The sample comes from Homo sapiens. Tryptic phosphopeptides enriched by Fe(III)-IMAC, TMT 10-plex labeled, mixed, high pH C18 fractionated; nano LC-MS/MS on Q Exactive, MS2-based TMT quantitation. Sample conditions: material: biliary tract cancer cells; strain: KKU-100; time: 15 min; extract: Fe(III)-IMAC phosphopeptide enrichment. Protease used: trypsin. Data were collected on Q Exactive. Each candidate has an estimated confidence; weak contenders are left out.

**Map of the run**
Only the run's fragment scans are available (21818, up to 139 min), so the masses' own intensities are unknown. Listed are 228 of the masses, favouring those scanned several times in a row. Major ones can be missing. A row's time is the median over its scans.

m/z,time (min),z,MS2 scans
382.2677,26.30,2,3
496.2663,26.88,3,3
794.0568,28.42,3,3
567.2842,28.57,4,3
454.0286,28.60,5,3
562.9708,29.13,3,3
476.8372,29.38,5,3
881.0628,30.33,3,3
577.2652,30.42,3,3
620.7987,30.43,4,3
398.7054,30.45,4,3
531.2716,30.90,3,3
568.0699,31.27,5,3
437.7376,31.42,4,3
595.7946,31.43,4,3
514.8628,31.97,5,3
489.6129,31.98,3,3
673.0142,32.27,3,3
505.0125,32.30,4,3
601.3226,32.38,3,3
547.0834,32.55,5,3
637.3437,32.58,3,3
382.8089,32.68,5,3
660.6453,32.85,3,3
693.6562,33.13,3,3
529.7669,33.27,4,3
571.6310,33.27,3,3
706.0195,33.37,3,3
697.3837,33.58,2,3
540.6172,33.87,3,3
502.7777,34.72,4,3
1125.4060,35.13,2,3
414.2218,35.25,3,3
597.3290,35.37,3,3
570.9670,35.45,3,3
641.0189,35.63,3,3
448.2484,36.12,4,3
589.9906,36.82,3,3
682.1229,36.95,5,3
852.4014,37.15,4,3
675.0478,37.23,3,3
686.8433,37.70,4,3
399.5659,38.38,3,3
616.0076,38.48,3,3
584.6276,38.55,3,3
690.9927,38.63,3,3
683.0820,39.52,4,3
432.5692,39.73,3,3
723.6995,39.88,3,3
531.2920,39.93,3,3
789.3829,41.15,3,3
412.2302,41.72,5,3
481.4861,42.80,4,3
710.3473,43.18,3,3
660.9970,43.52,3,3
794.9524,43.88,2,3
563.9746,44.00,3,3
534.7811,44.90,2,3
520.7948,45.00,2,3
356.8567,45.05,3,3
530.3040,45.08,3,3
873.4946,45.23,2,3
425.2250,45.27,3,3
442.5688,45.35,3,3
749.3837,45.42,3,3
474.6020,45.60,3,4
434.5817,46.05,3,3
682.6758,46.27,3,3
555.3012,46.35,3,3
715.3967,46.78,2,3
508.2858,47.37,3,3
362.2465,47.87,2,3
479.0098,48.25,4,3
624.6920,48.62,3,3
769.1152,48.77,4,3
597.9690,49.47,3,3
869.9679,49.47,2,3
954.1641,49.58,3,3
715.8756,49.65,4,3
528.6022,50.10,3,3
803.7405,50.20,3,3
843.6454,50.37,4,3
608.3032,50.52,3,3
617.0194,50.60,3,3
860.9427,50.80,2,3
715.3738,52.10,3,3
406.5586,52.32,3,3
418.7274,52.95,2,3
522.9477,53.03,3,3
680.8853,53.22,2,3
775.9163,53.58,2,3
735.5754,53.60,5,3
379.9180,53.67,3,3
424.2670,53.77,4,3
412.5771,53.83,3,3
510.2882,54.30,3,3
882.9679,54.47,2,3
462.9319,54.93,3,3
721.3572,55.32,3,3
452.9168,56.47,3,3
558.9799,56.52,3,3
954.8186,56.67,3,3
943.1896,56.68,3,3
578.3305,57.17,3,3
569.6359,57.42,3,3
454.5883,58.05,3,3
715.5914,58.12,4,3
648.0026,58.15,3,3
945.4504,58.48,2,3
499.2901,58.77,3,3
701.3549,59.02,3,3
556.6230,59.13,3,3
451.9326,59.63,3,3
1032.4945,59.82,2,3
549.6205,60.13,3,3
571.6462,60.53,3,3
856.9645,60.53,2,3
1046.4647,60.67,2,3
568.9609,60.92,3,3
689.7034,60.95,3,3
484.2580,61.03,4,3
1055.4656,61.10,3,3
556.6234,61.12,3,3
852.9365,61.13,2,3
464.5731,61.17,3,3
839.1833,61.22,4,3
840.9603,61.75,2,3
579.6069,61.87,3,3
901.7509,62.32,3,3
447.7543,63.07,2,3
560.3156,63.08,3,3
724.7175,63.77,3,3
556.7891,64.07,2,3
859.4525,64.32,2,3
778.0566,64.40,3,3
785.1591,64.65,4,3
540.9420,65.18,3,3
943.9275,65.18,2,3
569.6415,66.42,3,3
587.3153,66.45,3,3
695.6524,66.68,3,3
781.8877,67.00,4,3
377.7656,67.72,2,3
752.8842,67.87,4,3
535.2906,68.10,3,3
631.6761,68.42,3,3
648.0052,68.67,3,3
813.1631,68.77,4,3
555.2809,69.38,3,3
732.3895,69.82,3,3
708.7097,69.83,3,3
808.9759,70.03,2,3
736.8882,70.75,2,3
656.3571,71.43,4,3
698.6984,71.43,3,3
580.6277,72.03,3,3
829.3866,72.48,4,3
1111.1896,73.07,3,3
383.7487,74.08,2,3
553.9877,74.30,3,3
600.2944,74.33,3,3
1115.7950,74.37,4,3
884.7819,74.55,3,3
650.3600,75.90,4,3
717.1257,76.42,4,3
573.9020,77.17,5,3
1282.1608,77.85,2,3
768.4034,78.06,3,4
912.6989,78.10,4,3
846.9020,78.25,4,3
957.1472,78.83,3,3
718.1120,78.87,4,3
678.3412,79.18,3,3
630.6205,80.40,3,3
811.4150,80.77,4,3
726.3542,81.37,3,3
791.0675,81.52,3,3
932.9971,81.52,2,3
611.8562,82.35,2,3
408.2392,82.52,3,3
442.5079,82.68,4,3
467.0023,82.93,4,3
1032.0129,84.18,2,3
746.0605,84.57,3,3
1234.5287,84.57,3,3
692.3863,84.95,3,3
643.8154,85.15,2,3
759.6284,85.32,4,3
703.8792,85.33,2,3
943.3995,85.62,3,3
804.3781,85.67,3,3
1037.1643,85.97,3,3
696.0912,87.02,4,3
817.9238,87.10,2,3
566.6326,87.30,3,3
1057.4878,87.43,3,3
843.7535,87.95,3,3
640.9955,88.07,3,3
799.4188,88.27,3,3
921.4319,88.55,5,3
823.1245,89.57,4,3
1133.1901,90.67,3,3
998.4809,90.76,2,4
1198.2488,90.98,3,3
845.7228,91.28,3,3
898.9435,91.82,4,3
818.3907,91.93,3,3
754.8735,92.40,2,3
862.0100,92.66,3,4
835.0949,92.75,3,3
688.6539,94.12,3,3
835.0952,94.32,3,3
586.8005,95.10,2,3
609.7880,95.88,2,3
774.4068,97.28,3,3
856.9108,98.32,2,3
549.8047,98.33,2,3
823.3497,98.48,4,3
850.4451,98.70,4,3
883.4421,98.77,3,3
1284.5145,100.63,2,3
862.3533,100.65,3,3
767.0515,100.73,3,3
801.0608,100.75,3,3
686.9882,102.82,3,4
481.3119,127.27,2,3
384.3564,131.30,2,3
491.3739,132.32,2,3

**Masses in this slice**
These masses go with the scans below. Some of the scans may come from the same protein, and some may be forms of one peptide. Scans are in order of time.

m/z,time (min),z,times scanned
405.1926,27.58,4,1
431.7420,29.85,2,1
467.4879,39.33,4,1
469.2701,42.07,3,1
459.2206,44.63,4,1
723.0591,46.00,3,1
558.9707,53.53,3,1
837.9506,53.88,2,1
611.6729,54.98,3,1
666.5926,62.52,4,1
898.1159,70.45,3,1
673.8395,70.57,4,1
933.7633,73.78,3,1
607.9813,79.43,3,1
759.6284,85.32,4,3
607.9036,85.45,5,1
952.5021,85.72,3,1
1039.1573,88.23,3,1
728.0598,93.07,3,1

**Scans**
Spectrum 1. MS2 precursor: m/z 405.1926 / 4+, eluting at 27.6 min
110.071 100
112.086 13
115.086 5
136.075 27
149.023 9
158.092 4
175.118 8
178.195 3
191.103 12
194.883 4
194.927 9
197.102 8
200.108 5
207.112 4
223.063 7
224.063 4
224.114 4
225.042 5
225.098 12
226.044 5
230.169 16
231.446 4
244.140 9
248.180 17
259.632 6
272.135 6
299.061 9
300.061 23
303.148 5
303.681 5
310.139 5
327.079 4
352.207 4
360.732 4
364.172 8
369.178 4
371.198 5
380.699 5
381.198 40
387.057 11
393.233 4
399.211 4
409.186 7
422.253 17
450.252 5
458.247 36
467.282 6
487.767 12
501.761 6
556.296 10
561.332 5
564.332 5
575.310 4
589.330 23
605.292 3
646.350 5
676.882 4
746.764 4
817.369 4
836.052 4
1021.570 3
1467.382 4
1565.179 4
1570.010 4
Rank 1: [TMT6plex]-YGRPPDSHHS[Phospho]R
Estimated probability: 0.99
Source protein: Serine/arginine-rich splicing factor 2 (SRSF2, Q01130)
Fragment ions:
m/z 110.071: imm(H)
m/z 112.086: imm(R-NH3)
m/z 136.075: imm(Y)
m/z 158.092: y1-NH3
m/z 175.118: y1
m/z 191.103: y3-H3PO4²⁺
m/z 197.102: internal-SH-CO
m/z 225.098: internal-SH
m/z 230.169: intact tag
m/z 244.140: y2-H3PO4
m/z 259.632: y4-H3PO4²⁺
m/z 303.148: y5-H3PO4²⁺
m/z 303.681: b3²⁺
m/z 310.139: internal-PPD
m/z 352.207: b4²⁺
m/z 380.699: parent-H3PO4⁴⁺
m/z 381.198: y3-H3PO4
m/z 393.233: b1
m/z 450.252: b2
m/z 458.247: b6²⁺
m/z 501.761: b7²⁺
m/z 589.330: b3-NH3
m/z 605.292: y5-H3PO4
m/z 817.369: y7-H3PO4

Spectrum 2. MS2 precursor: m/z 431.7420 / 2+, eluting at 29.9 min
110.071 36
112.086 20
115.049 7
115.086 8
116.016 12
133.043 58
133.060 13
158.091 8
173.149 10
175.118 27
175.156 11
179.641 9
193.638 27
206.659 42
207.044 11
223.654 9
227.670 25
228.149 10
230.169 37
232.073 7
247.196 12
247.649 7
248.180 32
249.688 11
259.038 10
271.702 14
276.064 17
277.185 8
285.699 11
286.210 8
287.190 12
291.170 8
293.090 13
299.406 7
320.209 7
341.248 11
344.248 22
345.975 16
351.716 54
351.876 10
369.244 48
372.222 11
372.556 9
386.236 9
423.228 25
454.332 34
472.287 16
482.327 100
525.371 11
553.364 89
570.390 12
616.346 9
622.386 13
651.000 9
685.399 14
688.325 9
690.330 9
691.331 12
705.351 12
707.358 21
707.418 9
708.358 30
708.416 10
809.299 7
Rank 1: not identified

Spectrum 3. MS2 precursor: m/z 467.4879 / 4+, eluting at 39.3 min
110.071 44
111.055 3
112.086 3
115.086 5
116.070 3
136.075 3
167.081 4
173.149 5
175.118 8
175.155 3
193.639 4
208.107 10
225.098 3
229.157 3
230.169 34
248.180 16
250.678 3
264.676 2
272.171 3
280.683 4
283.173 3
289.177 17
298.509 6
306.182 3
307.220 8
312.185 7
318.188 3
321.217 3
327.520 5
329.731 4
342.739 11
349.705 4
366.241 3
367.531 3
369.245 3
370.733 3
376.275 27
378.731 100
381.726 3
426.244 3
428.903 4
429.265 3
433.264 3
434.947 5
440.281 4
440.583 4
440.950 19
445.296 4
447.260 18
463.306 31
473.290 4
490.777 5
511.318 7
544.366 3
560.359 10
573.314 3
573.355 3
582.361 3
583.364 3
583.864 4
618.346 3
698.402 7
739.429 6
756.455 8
Rank 1: [TMT6plex]-RAALDHSC[Carbamidomethyl]S[Phospho]PSK[TMT6plex]
Estimated probability: 0.95
Source protein: Kinesin-like protein KIF24 (KIF24, Q5T7B8)
Fragment ions:
m/z 110.071: imm(H)
m/z 112.086: imm(R-NH3)
m/z 193.639: b1²⁺
m/z 225.098: internal-HS
m/z 229.157: b2²⁺
m/z 230.169: intact tag
m/z 264.676: b3²⁺
m/z 272.171: y3-NH3²⁺
m/z 280.683: y3²⁺
m/z 298.509: b6³⁺
m/z 321.217: b4²⁺
m/z 327.520: b7³⁺
m/z 376.275: y1
m/z 378.731: b5²⁺
m/z 440.281: b2-NH3
m/z 445.296: y2-H2O
m/z 447.260: b6²⁺
m/z 463.306: y2
m/z 490.777: b7²⁺
m/z 511.318: b3-NH3
m/z 560.359: y3
m/z 739.429: b5-NH3
m/z 756.455: b5

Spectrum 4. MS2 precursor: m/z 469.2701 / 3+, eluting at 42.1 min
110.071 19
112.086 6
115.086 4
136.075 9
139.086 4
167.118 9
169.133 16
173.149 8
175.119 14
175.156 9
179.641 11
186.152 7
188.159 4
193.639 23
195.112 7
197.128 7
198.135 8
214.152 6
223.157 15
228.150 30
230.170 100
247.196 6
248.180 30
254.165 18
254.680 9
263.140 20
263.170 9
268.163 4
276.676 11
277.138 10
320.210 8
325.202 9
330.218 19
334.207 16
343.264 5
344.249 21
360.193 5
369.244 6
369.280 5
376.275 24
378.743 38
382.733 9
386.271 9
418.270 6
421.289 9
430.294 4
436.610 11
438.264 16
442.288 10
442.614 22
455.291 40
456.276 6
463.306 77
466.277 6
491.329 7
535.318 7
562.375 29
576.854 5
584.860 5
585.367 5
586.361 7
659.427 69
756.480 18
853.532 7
Rank 1: [TMT6plex]-RS[Phospho]PPPVSK[TMT6plex]
Estimated probability: 0.99
Source protein: Serine/arginine-rich splicing factor 2 (SRSF2, Q01130)
Fragment ions:
m/z 112.086: imm(R-NH3)
m/z 167.118: internal-PP-CO
m/z 169.133: internal-PV-CO
m/z 193.639: b1²⁺
m/z 195.112: internal-PP
m/z 197.128: internal-PV
m/z 228.150: b2-H3PO4²⁺
m/z 230.170: intact tag
m/z 276.676: b3-H3PO4²⁺
m/z 277.138: b2²⁺
m/z 325.202: b4-H3PO4²⁺
m/z 330.218: y4²⁺
m/z 376.275: y1
m/z 378.743: y5²⁺
m/z 386.271: b1
m/z 436.610: parent-H3PO4³⁺
m/z 455.291: b2-H3PO4
m/z 463.306: y2
m/z 562.375: y3
m/z 659.427: y4
m/z 756.480: y5
m/z 853.532: y6

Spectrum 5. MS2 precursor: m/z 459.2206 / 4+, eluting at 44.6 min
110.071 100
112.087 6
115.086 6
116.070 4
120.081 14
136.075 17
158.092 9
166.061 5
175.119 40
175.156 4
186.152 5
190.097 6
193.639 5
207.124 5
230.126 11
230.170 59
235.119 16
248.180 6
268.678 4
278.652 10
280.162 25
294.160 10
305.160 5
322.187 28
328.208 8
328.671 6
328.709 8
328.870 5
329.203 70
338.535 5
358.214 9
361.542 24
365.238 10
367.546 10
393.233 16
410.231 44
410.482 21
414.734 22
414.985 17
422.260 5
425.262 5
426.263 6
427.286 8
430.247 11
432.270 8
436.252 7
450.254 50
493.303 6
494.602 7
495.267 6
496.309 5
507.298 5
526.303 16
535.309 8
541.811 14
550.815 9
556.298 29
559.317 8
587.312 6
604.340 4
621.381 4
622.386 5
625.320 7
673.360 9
Rank 1: [TMT6plex]-YGHS[Phospho]K[TMT6plex]S[Phospho]PHFR
Estimated probability: 0.99
Source protein: Probable RNA-binding protein 23 (RBM23, Q86U06)
Fragment ions:
m/z 110.071: imm(H)
m/z 112.087: imm(R-NH3)
m/z 120.081: imm(F)
m/z 136.075: imm(Y)
m/z 158.092: y1-NH3
m/z 175.119: y1
m/z 207.124: internal-PH-CO
m/z 230.126: y3²⁺
m/z 230.170: intact tag
m/z 235.119: internal-PH
m/z 278.652: y4²⁺
m/z 294.160: b3²⁺
m/z 305.160: y2-NH3
m/z 322.187: y2
m/z 328.671: b4-H3PO4²⁺
m/z 365.238: a1
m/z 393.233: b1
m/z 422.260: a2
m/z 450.254: b2
m/z 507.298: b5-H3PO4²⁺
m/z 556.298: y4
m/z 559.317: a3
m/z 587.312: b3
m/z 625.320: y5-H3PO4

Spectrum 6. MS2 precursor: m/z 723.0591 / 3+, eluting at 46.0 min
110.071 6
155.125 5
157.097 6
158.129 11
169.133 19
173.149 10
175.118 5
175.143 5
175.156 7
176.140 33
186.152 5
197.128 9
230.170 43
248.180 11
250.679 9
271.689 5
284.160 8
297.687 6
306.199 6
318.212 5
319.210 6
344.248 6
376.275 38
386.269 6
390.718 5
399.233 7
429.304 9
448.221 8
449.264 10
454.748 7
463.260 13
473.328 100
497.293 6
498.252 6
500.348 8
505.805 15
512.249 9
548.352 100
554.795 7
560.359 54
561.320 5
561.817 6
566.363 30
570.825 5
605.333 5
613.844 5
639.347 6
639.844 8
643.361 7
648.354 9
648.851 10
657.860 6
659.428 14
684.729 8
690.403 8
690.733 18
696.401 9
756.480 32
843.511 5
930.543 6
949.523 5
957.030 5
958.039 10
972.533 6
Rank 1: [TMT6plex]-RRS[Phospho]GEQITSSPVSPK[TMT6plex]
Estimated probability: 0.99
Source protein: Inositol hexakisphosphate and diphosphoinositol-pentakisphosphate kinase 2 (PPIP5K2, O43314)
Fragment ions:
m/z 230.170: intact tag
m/z 271.689: b2²⁺
m/z 284.160: internal-SPV
m/z 306.199: b3-H3PO4²⁺
m/z 376.275: y1
m/z 386.269: b1
m/z 399.233: b5-H3PO4²⁺
m/z 448.221: b5²⁺
m/z 463.260: b6-H3PO4²⁺
m/z 473.328: y2
m/z 512.249: b6²⁺
m/z 560.359: y3
m/z 613.844: b9-H3PO4²⁺
m/z 659.428: y4
m/z 690.403: parent-H3PO4³⁺
m/z 690.733: parent-H3PO4³⁺ M+1
m/z 756.480: y5
m/z 843.511: y6
m/z 930.543: y7

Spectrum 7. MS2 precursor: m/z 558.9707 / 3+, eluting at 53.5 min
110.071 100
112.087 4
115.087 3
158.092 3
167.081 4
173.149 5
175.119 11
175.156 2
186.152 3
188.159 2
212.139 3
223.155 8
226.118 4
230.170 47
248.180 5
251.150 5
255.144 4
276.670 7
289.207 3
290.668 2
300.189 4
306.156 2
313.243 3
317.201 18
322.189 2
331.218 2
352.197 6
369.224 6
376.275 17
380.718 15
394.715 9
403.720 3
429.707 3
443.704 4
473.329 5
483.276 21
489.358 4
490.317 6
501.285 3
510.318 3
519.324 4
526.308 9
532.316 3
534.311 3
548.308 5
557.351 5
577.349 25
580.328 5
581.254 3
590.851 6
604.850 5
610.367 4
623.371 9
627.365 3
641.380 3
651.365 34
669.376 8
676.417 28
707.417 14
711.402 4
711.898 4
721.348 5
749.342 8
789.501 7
Rank 1: [TMT6plex]-SPS[Phospho]PAHIVSNK[TMT6plex]
Estimated probability: 0.98
Source protein: Transcription factor 7-like 2 (TCF7L2, Q9NQB0)
Fragment ions:
m/z 110.071: imm(H)
m/z 223.155: internal-HI-CO
m/z 230.170: intact tag
m/z 251.150: internal-HI
m/z 289.207: a1
m/z 300.189: internal-IVS
m/z 306.156: internal-PAH
m/z 317.201: b1
m/z 322.189: internal-AHI
m/z 376.275: y1
m/z 394.715: b6-H3PO4²⁺
m/z 443.704: b6²⁺
m/z 483.276: b3-H3PO4
m/z 490.317: y2
m/z 526.308: parent-H3PO4³⁺
m/z 577.349: y3
m/z 580.328: b4-H3PO4
m/z 581.254: b3
m/z 651.365: b5-H3PO4
m/z 676.417: y4
m/z 721.348: a5
m/z 749.342: b5
m/z 789.501: y5

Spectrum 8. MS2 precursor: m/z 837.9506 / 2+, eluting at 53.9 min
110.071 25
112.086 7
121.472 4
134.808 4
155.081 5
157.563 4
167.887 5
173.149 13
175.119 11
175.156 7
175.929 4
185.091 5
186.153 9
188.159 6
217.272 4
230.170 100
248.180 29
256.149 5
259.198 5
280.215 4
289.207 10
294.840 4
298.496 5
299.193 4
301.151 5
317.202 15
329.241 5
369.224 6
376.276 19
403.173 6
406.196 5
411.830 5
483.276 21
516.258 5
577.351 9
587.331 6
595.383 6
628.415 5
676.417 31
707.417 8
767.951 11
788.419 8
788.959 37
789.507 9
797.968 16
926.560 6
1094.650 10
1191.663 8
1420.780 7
Same neutral mass as scan 7, in a different charge state and at about the same time. The peaks in common include scan 7's b1, y1, y3, y4 and y5.
Rank 1: [TMT6plex]-SPS[Phospho]PAHIVSNK[TMT6plex]
Estimated probability: 0.95
Source protein: Transcription factor 7-like 2 (TCF7L2, Q9NQB0)
Fragment ions:
m/z 110.071: imm(H)
m/z 230.170: intact tag
m/z 289.207: a1
m/z 301.151: internal-VSN
m/z 317.202: b1
m/z 376.276: y1
m/z 483.276: b3-H3PO4
m/z 577.351: y3
m/z 676.417: y4
m/z 788.419: b6-H3PO4
m/z 788.959: parent-H3PO4²⁺
m/z 789.507: y5
m/z 926.560: y6
m/z 1094.650: y8

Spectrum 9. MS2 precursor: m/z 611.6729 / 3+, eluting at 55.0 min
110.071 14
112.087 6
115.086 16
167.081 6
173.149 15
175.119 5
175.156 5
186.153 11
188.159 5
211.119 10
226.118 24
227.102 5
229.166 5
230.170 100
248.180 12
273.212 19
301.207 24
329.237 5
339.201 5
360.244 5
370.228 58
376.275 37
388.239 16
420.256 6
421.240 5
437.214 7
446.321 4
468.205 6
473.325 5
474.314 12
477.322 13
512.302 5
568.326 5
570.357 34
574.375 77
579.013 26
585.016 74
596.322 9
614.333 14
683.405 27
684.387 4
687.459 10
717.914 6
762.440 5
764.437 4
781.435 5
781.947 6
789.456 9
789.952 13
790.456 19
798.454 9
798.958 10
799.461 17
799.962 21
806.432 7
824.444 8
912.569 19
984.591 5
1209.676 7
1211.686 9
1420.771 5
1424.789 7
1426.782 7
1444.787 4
Rank 1: [TMT6plex]-AS[Phospho]PEARPQIPTK[TMT6plex]
Estimated probability: 0.90
Fragment ions:
m/z 112.087: imm(R-NH3)
m/z 230.170: intact tag
m/z 273.212: a1
m/z 301.207: b1
m/z 339.201: internal-PQI
m/z 370.228: b2-H3PO4
m/z 376.275: y1
m/z 468.205: b2
m/z 477.322: y2
m/z 570.357: y8²⁺
m/z 574.375: y3
m/z 579.013: parent-H3PO4³⁺
m/z 596.322: b4-H3PO4
m/z 683.405: y10²⁺
m/z 687.459: y4
m/z 717.914: y11-H3PO4²⁺
m/z 912.569: y6

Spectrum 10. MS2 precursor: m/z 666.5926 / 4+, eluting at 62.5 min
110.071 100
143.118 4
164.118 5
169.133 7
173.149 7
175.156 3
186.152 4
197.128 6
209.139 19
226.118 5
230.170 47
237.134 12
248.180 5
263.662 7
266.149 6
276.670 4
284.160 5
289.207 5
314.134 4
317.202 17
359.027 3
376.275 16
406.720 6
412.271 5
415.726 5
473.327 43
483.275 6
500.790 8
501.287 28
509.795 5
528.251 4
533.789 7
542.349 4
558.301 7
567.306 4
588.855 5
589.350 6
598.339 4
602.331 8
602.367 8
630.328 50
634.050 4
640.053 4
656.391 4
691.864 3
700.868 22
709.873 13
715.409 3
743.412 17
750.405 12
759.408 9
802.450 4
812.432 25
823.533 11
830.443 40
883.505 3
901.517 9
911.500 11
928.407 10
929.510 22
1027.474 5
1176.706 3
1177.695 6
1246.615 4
Rank 1: [TMT6plex]-SPSEISVHVGIDDTSRNS[Phospho]PK[TMT6plex]
Estimated probability: 0.95
Source protein: Copper-transporting ATPase 1 (ATP7A, Q04656)
Fragment ions:
m/z 110.071: imm(H)
m/z 209.139: internal-VH-CO
m/z 230.170: intact tag
m/z 237.134: internal-VH
m/z 289.207: a1
m/z 314.134: internal-PSE
m/z 317.202: b1
m/z 376.275: y1
m/z 473.327: y2
m/z 483.275: b3-H2O
m/z 500.790: y7-H3PO4²⁺
m/z 501.287: b3
m/z 533.789: b8²⁺
m/z 542.349: y3-H3PO4
m/z 558.301: y8-H3PO4²⁺
m/z 602.331: a4
m/z 630.328: b4
m/z 656.391: y4-H3PO4
m/z 700.868: y11-H3PO4²⁺
m/z 743.412: b5
m/z 750.405: y12-H3PO4²⁺
m/z 802.450: a6
m/z 812.432: b6-H2O
m/z 830.443: b6
m/z 901.517: a7
m/z 911.500: b7-H2O
m/z 929.510: b7

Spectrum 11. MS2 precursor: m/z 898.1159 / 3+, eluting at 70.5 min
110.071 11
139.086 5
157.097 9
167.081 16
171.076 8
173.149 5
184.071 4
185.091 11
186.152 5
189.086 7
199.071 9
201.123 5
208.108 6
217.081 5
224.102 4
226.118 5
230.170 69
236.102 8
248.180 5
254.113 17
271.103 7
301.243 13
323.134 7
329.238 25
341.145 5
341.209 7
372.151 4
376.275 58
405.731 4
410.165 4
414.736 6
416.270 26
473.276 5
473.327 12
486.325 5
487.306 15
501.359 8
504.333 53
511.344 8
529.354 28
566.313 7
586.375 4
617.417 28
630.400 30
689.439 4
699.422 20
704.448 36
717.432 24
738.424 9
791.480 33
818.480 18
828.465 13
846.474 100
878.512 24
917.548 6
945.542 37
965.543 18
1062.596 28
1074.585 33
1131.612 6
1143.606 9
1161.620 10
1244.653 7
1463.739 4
Rank 1: [TMT6plex]-VSITSEVESTSNS[Phospho]PSSSSLQK[TMT6plex]
Estimated probability: 0.98
Source protein: Copper-transporting ATPase 1 (ATP7A, Q04656)
Fragment ions:
m/z 157.097: internal-PS-CO
m/z 167.081: internal-PS-H2O
m/z 171.076: internal-TS-H2O
m/z 185.091: internal-PS
m/z 189.086: internal-TS
m/z 199.071: internal-SE-H2O
m/z 201.123: internal-SI
m/z 217.081: internal-SE
m/z 230.170: intact tag
m/z 301.243: a1
m/z 329.238: b1
m/z 376.275: y1
m/z 416.270: b2
m/z 486.325: y2-H2O
m/z 487.306: y2-NH3
m/z 501.359: a3
m/z 504.333: y2
m/z 511.344: b3-H2O
m/z 529.354: b3
m/z 566.313: y9-H3PO4²⁺
m/z 617.417: y3
m/z 630.400: b4
m/z 689.439: a5
m/z 699.422: b5-H2O
m/z 704.448: y4
m/z 717.432: b5
m/z 791.480: y5
m/z 818.480: a6
m/z 828.465: b6-H2O
m/z 846.474: b6
m/z 878.512: y6
m/z 917.548: a7
m/z 945.542: b7
m/z 965.543: y7
m/z 1062.596: y8
m/z 1074.585: b8
m/z 1131.612: y9-H3PO4
m/z 1143.606: b9-H2O
m/z 1161.620: b9
m/z 1244.653: b10-H2O
m/z 1463.739: b12

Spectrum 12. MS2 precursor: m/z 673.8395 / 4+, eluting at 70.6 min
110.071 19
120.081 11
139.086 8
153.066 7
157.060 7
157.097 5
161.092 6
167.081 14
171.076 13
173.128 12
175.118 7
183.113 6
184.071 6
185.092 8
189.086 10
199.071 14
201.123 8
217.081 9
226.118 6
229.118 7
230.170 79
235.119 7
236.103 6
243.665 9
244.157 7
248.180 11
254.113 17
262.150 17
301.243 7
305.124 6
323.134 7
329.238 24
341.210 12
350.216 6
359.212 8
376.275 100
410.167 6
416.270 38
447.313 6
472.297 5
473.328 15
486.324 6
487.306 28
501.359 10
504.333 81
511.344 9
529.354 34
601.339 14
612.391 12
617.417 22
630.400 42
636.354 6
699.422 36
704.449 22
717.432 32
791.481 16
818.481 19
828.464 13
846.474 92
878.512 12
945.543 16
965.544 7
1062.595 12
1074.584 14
The same neutral mass as scan 11, in a different charge state and at about the same time. Recurring here: that scan's y1, y2, y3, y4, y5, y6, y7 and y8.
Rank 1: [TMT6plex]-VSITSEVESTSNS[Phospho]PSSSSLQK[TMT6plex]
Estimated probability: 0.60
Alternative assignments: [TMT6plex]-VSITSEVESTS[Phospho]NSPSSSSLQK[TMT6plex] [0.15]; [TMT6plex]-VSITSEVES[Phospho]TSNSPSSSSLQK[TMT6plex] [0.10]; [TMT6plex]-VSITSEVEST[Phospho]SNSPSSSSLQK[TMT6plex] [0.10]
The fragments leave the site open.
Source protein: Copper-transporting ATPase 1 (ATP7A, Q04656)
Fragment ions (first sequence):
m/z 157.097: internal-PS-CO
m/z 161.092: internal-TS-CO
m/z 167.081: internal-PS-H2O
m/z 171.076: internal-TS-H2O
m/z 173.128: internal-SI-CO
m/z 183.113: internal-SI-H2O
m/z 185.092: internal-PS
m/z 189.086: internal-TS
m/z 199.071: internal-SE-H2O
m/z 201.123: internal-SI
m/z 217.081: internal-SE
m/z 229.118: internal-EV
m/z 230.170: intact tag
m/z 244.157: y2-NH3²⁺
m/z 301.243: a1
m/z 329.238: b1
m/z 376.275: y1
m/z 416.270: b2
m/z 486.324: y2-H2O
m/z 487.306: y2-NH3
m/z 501.359: a3
m/z 504.333: y2
m/z 511.344: b3-H2O
m/z 529.354: b3
m/z 612.391: b4-H2O
m/z 617.417: y3
m/z 630.400: b4
m/z 699.422: b5-H2O
m/z 704.449: y4
m/z 717.432: b5
m/z 791.481: y5
m/z 818.481: a6
m/z 828.464: b6-H2O
m/z 846.474: b6
m/z 878.512: y6
m/z 945.543: b7
m/z 965.544: y7
m/z 1062.595: y8
m/z 1074.584: b8

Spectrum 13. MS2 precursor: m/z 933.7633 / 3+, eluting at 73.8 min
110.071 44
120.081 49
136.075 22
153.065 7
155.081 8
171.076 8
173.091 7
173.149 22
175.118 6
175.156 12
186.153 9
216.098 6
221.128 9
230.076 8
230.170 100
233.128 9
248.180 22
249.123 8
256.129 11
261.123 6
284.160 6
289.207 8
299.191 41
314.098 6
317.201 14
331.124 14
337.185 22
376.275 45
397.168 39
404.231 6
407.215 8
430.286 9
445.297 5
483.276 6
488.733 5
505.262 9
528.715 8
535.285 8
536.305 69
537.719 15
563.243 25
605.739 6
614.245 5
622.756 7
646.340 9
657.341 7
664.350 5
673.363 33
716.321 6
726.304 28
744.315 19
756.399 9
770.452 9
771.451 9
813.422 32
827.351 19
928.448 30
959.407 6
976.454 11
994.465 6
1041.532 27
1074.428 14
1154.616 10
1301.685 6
Rank 1: [TMT6plex]-S[Phospho]PSYTNDSTATFIIDGM[Oxidation]HC[Carbamidomethyl]K[TMT6plex]
Estimated probability: 0.90
Source protein: Copper-transporting ATPase 1 (ATP7A, Q04656)
Fragment ions:
m/z 110.071: imm(H)
m/z 120.081: imm(F)
m/z 136.075: imm(Y)
m/z 155.081: internal-TA-H2O
m/z 173.091: internal-TA
m/z 216.098: internal-TN
m/z 221.128: internal-TF-CO
m/z 230.076: internal-ND
m/z 230.170: intact tag
m/z 249.123: internal-TF
m/z 331.124: internal-TND
m/z 337.185: y3²⁺
m/z 376.275: y1
m/z 397.168: b1
m/z 483.276: b3-H3PO4
m/z 536.305: y2
m/z 563.243: b3-H2O
m/z 646.340: b4-H3PO4
m/z 673.363: y3
m/z 716.321: a4
m/z 726.304: b4-H2O
m/z 744.315: b4
m/z 756.399: y4-CH4SO
m/z 813.422: y5-CH4SO
m/z 827.351: b5-H2O
m/z 928.448: y6-CH4SO
m/z 959.407: b6
m/z 976.454: b7-H3PO4
m/z 1041.532: y7-CH4SO
m/z 1074.428: b7
m/z 1154.616: y8-CH4SO
m/z 1301.685: y9-CH4SO

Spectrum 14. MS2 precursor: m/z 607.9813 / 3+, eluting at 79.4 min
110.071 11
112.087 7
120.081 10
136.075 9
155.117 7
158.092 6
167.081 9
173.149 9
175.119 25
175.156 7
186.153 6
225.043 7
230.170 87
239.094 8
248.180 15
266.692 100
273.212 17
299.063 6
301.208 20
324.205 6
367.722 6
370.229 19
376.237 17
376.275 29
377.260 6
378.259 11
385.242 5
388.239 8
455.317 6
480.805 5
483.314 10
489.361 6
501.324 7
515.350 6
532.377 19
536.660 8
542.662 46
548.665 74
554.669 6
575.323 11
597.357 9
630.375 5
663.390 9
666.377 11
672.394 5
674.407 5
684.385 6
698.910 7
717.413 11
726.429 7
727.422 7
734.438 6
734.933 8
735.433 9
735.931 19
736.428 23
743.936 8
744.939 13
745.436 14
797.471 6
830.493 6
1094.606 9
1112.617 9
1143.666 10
Rank 1: [TMT6plex]-AS[Phospho]INS[Phospho]LLSDK[TMT6plex]R
Estimated probability: 0.98
Source protein: Copper-transporting ATPase 1 (ATP7A, Q04656)
Fragment ions:
m/z 112.087: imm(R-NH3)
m/z 158.092: y1-NH3
m/z 175.119: y1
m/z 230.170: intact tag
m/z 266.692: y2²⁺
m/z 273.212: a1
m/z 301.208: b1
m/z 324.205: y3²⁺
m/z 367.722: y4²⁺
m/z 370.229: b2-H3PO4
m/z 480.805: y6²⁺
m/z 483.314: b3-H3PO4
m/z 515.350: y2-NH3
m/z 532.377: y2
m/z 575.323: parent-H3PO4³⁺
m/z 597.357: b4-H3PO4
m/z 630.375: y3-NH3
m/z 717.413: y4-NH3
m/z 734.438: y4
m/z 830.493: y5-NH3
m/z 1143.666: y8-H3PO4

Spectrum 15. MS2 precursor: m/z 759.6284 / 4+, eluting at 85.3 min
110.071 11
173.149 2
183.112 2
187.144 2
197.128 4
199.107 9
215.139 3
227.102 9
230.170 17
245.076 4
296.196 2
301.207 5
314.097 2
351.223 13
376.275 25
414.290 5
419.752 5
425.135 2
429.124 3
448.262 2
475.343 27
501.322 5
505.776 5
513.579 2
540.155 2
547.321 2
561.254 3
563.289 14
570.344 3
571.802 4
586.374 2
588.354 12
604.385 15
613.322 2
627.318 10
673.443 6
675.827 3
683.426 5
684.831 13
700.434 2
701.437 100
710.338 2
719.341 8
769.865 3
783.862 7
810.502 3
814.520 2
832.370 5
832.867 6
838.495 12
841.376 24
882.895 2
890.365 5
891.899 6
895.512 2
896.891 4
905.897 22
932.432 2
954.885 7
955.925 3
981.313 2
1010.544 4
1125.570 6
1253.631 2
Rank 1: [TMT6plex]-ALSSLHGDDQDS[Phospho]EDEVLTIPEVK[TMT6plex]
Estimated probability: 0.99
Source protein: Cation-independent mannose-6-phosphate receptor (IGF2R, P11717)
Fragment ions:
m/z 110.071: imm(H)
m/z 187.144: internal-LT-CO
m/z 197.128: internal-LT-H2O
m/z 199.107: internal-PE-CO
m/z 215.139: internal-LT
m/z 227.102: internal-PE
m/z 230.170: intact tag
m/z 245.076: internal-ED
m/z 301.207: b1
m/z 351.223: y4²⁺
m/z 376.275: y1
m/z 414.290: b2
m/z 419.752: b6²⁺
m/z 448.262: b7²⁺
m/z 475.343: y2
m/z 501.322: b3
m/z 505.776: b8²⁺
m/z 563.289: b9²⁺
m/z 570.344: b4-H2O
m/z 586.374: y3-H2O
m/z 588.354: b4
m/z 604.385: y3
m/z 627.318: b10²⁺
m/z 673.443: a5
m/z 675.827: b11-H2O²⁺
m/z 683.426: b5-H2O
m/z 684.831: b11²⁺
m/z 701.437: b5
m/z 719.341: b12-H3PO4²⁺
m/z 783.862: b13-H3PO4²⁺
m/z 810.502: a6
m/z 814.520: y5
m/z 838.495: b6
m/z 841.376: b14-H3PO4²⁺
m/z 890.365: b14²⁺
m/z 895.512: b7
m/z 905.897: b15-H3PO4²⁺
m/z 954.885: b15²⁺
m/z 1010.544: b8
m/z 1125.570: b9
m/z 1253.631: b10

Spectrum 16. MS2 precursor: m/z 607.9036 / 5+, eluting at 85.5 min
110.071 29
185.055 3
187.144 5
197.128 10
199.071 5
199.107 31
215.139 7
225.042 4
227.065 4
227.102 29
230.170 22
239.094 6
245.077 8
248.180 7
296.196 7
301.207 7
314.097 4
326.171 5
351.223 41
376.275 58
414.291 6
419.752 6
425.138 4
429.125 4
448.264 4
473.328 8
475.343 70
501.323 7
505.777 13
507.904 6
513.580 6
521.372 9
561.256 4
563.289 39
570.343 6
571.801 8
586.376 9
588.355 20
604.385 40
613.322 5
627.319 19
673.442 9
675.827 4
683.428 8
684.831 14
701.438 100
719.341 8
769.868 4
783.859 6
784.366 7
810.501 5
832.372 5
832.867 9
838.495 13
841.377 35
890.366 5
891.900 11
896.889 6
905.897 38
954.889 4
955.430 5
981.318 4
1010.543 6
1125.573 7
The same neutral mass as scan 15, at another charge and at about the same time. Shared peaks include scan 15's b10²⁺, b11²⁺, b14²⁺, b15²⁺, y1, y2, y3 and y4²⁺.
Rank 1: [TMT6plex]-ALSSLHGDDQDS[Phospho]EDEVLTIPEVK[TMT6plex]
Estimated probability: 0.99
Source protein: Cation-independent mannose-6-phosphate receptor (IGF2R, P11717)
Fragment ions:
m/z 110.071: imm(H)
m/z 187.144: internal-LT-CO
m/z 197.128: internal-LT-H2O
m/z 199.107: internal-PE-CO
m/z 215.139: internal-LT
m/z 227.065: internal-ED-H2O
m/z 227.102: internal-PE
m/z 230.170: intact tag
m/z 245.077: internal-ED
m/z 301.207: b1
m/z 326.171: internal-PEV
m/z 351.223: y4²⁺
m/z 376.275: y1
m/z 414.291: b2
m/z 419.752: b6²⁺
m/z 425.138: internal-HGDD
m/z 448.264: b7²⁺
m/z 473.328: a3
m/z 475.343: y2
m/z 501.323: b3
m/z 505.777: b8²⁺
m/z 563.289: b9²⁺
m/z 570.343: b4-H2O
m/z 586.376: y3-H2O
m/z 588.355: b4
m/z 604.385: y3
m/z 627.319: b10²⁺
m/z 673.442: a5
m/z 675.827: b11-H2O²⁺
m/z 683.428: b5-H2O
m/z 684.831: b11²⁺
m/z 701.438: b5
m/z 719.341: b12-H3PO4²⁺
m/z 783.859: b13-H3PO4²⁺
m/z 784.366: b13-H3PO4²⁺ M+1
m/z 810.501: a6
m/z 838.495: b6
m/z 841.377: b14-H3PO4²⁺
m/z 890.366: b14²⁺
m/z 905.897: b15-H3PO4²⁺
m/z 954.889: b15²⁺
m/z 955.430: b16-H3PO4²⁺
m/z 1010.543: b8
m/z 1125.573: b9

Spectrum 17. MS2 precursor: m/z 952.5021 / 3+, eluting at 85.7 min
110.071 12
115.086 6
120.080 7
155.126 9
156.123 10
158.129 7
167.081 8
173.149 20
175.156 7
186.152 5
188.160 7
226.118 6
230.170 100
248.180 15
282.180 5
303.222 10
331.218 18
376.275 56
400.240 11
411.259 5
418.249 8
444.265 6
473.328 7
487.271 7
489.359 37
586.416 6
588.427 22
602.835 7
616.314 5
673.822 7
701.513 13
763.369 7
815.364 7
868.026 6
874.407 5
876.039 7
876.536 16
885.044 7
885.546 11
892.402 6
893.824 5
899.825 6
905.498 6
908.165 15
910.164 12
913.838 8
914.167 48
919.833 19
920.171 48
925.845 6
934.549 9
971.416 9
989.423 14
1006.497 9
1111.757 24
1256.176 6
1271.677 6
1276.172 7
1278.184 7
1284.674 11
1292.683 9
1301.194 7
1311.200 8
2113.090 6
Rank 1: [TMT6plex]-TSSEEEDS[Phospho]RREEPSLLLVLK[TMT6plex]
Estimated probability: 0.70
Alternative assignments: [TMT6plex]-TSS[Phospho]EEEDSRREEPSLLLVLK[TMT6plex] [0.20]
The fragments leave the site open.
Source protein: Inositol hexakisphosphate and diphosphoinositol-pentakisphosphate kinase 2 (PPIP5K2, O43314)
Fragment ions (first sequence):
m/z 230.170: intact tag
m/z 303.222: a1
m/z 331.218: b1
m/z 376.275: y1
m/z 400.240: b2-H2O
m/z 411.259: internal-PSLL
m/z 418.249: b2
m/z 487.271: b3-H2O
m/z 489.359: y2
m/z 588.427: y3
m/z 616.314: b4-H2O
m/z 701.513: y4
m/z 763.369: b5
m/z 874.407: b6-H2O
m/z 876.039: y13-H3PO4²⁺
m/z 892.402: b6
m/z 919.833: parent-H3PO4³⁺
m/z 920.171: parent-H3PO4³⁺ M+1
m/z 989.423: b7-H2O
m/z 1111.757: y8

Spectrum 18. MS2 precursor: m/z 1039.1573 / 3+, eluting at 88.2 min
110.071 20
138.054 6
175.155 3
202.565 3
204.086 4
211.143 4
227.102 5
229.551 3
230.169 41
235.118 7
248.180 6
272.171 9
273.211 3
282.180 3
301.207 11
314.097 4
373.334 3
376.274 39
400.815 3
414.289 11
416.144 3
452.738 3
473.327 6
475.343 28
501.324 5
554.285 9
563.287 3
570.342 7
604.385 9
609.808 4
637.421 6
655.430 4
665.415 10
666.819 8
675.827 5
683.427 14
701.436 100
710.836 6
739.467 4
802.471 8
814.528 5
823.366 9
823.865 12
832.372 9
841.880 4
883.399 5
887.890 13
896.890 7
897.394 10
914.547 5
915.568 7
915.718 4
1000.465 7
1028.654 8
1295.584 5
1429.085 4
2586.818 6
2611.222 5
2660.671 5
Relative to scan 15, the neutral mass is about 79.97 Da heavier. Shared peaks include that scan's b1, b2, b3, y1, y2, y3 and y5.
Rank 1: [TMT6plex]-ALSS[Phospho]LHGDDQDS[Phospho]EDEVLTIPEVK[TMT6plex]
Estimated probability: 0.98
Source protein: Cation-independent mannose-6-phosphate receptor (IGF2R, P11717)
Fragment ions:
m/z 110.071: imm(H)
m/z 211.143: internal-IP
m/z 227.102: internal-PE
m/z 230.169: intact tag
m/z 273.211: a1
m/z 301.207: b1
m/z 376.274: y1
m/z 414.289: b2
m/z 473.327: a3
m/z 475.343: y2
m/z 501.324: b3
m/z 554.285: b9-H3PO4²⁺
m/z 570.342: b4-H3PO4
m/z 604.385: y3
m/z 675.827: b11-H3PO4²⁺
m/z 683.427: b5-H3PO4
m/z 701.436: y4
m/z 814.528: y5
m/z 915.568: y6
m/z 1028.654: y7

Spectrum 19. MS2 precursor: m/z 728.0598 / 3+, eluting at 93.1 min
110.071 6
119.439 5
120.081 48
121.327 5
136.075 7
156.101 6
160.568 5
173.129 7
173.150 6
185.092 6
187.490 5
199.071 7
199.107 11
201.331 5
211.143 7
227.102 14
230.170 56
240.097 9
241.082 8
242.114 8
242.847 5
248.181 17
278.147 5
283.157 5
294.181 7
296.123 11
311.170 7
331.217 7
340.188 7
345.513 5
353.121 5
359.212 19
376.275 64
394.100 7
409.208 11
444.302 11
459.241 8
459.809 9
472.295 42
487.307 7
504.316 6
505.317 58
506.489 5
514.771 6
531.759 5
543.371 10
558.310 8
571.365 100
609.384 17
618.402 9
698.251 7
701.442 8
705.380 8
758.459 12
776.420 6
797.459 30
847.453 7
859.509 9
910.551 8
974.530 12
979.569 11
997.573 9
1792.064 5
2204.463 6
Rank 1: [TMT6plex]-ELVPELSLDTGT[Phospho]LEK[TMT6plex]
Estimated probability: 0.85
Alternative assignments: [TMT6plex]-ELVPELSLDT[Phospho]GTLEK[TMT6plex] [0.10]
The fragments leave the site open.
Source protein: Copper-transporting ATPase 1 (ATP7A, Q04656)
Fragment ions (first sequence):
m/z 199.107: internal-PE-CO
m/z 227.102: internal-PE
m/z 230.170: intact tag
m/z 331.217: a1
m/z 340.188: internal-PEL
m/z 359.212: b1
m/z 376.275: y1
m/z 444.302: a2
m/z 472.295: b2
m/z 487.307: y2-H2O
m/z 505.317: y2
m/z 543.371: a3
m/z 571.365: b3
m/z 618.402: y3
m/z 701.442: y4-H3PO4
m/z 758.459: y5-H3PO4
m/z 797.459: b5
m/z 859.509: y6-H3PO4
m/z 910.551: b6
m/z 974.530: y7-H3PO4
m/z 979.569: b7-H2O
m/z 997.573: b7

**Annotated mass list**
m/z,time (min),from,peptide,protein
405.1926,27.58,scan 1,[TMT6plex]-YGRPPDSHHS[Phospho]R,SRSF2
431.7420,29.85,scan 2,no label,-
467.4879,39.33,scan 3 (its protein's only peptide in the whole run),[TMT6plex]-RAALDHSC[Carbamidomethyl]S[Phospho]PSK[TMT6plex],KIF24 (rests on one peptide)
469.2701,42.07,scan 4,[TMT6plex]-RS[Phospho]PPPVSK[TMT6plex],SRSF2
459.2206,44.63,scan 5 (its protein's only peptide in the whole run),[TMT6plex]-YGHS[Phospho]K[TMT6plex]S[Phospho]PHFR,RBM23 (rests on one peptide)
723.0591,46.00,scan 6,[TMT6plex]-RRS[Phospho]GEQITSSPVSPK[TMT6plex],PPIP5K2
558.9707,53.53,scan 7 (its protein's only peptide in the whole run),[TMT6plex]-SPS[Phospho]PAHIVSNK[TMT6plex],TCF7L2 (rests on one peptide)
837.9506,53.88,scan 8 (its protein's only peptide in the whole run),[TMT6plex]-SPS[Phospho]PAHIVSNK[TMT6plex],TCF7L2 (rests on one peptide)
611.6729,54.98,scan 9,[TMT6plex]-AS[Phospho]PEARPQIPTK[TMT6plex],-
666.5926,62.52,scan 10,[TMT6plex]-SPSEISVHVGIDDTSRNS[Phospho]PK[TMT6plex],ATP7A
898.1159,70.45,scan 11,[TMT6plex]-VSITSEVESTSNS[Phospho]PSSSSLQK[TMT6plex],ATP7A
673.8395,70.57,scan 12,[TMT6plex]-VSITSEVESTSNS[Phospho]PSSSSLQK[TMT6plex] (site uncertain),ATP7A
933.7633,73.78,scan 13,[TMT6plex]-S[Phospho]PSYTNDSTATFIIDGM[Oxidation]HC[Carbamidomethyl]K[TMT6plex],ATP7A
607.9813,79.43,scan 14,[TMT6plex]-AS[Phospho]INS[Phospho]LLSDK[TMT6plex]R,ATP7A
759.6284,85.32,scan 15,[TMT6plex]-ALSSLHGDDQDS[Phospho]EDEVLTIPEVK[TMT6plex],IGF2R
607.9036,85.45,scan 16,[TMT6plex]-ALSSLHGDDQDS[Phospho]EDEVLTIPEVK[TMT6plex],IGF2R
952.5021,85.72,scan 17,[TMT6plex]-TSSEEEDS[Phospho]RREEPSLLLVLK[TMT6plex] (site uncertain),PPIP5K2
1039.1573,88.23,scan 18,[TMT6plex]-ALSS[Phospho]LHGDDQDS[Phospho]EDEVLTIPEVK[TMT6plex],IGF2R
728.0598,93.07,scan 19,[TMT6plex]-ELVPELSLDTGT[Phospho]LEK[TMT6plex] (site uncertain),ATP7A

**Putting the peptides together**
- Scans 1 and 4: 2 peptides of Serine/arginine-rich splicing factor 2 (SRSF2, Q01130). These scans cover residues 92-102 and 190-197 of its 221 residues.
- Scans 6 and 17: 2 peptides of Inositol hexakisphosphate and diphosphoinositol-pentakisphosphate kinase 2 (PPIP5K2, O43314). These scans cover residues 491-510 and 1004-1018 of its 1243 residues.
- Scans 10, 11, 12, 13, 14 and 19: 5 peptides of Copper-transporting ATPase 1 (ATP7A, Q04656). These scans cover residues 141-155, 270-289, 345-365, 1430-1449 and 1462-1472 of its 1500 residues.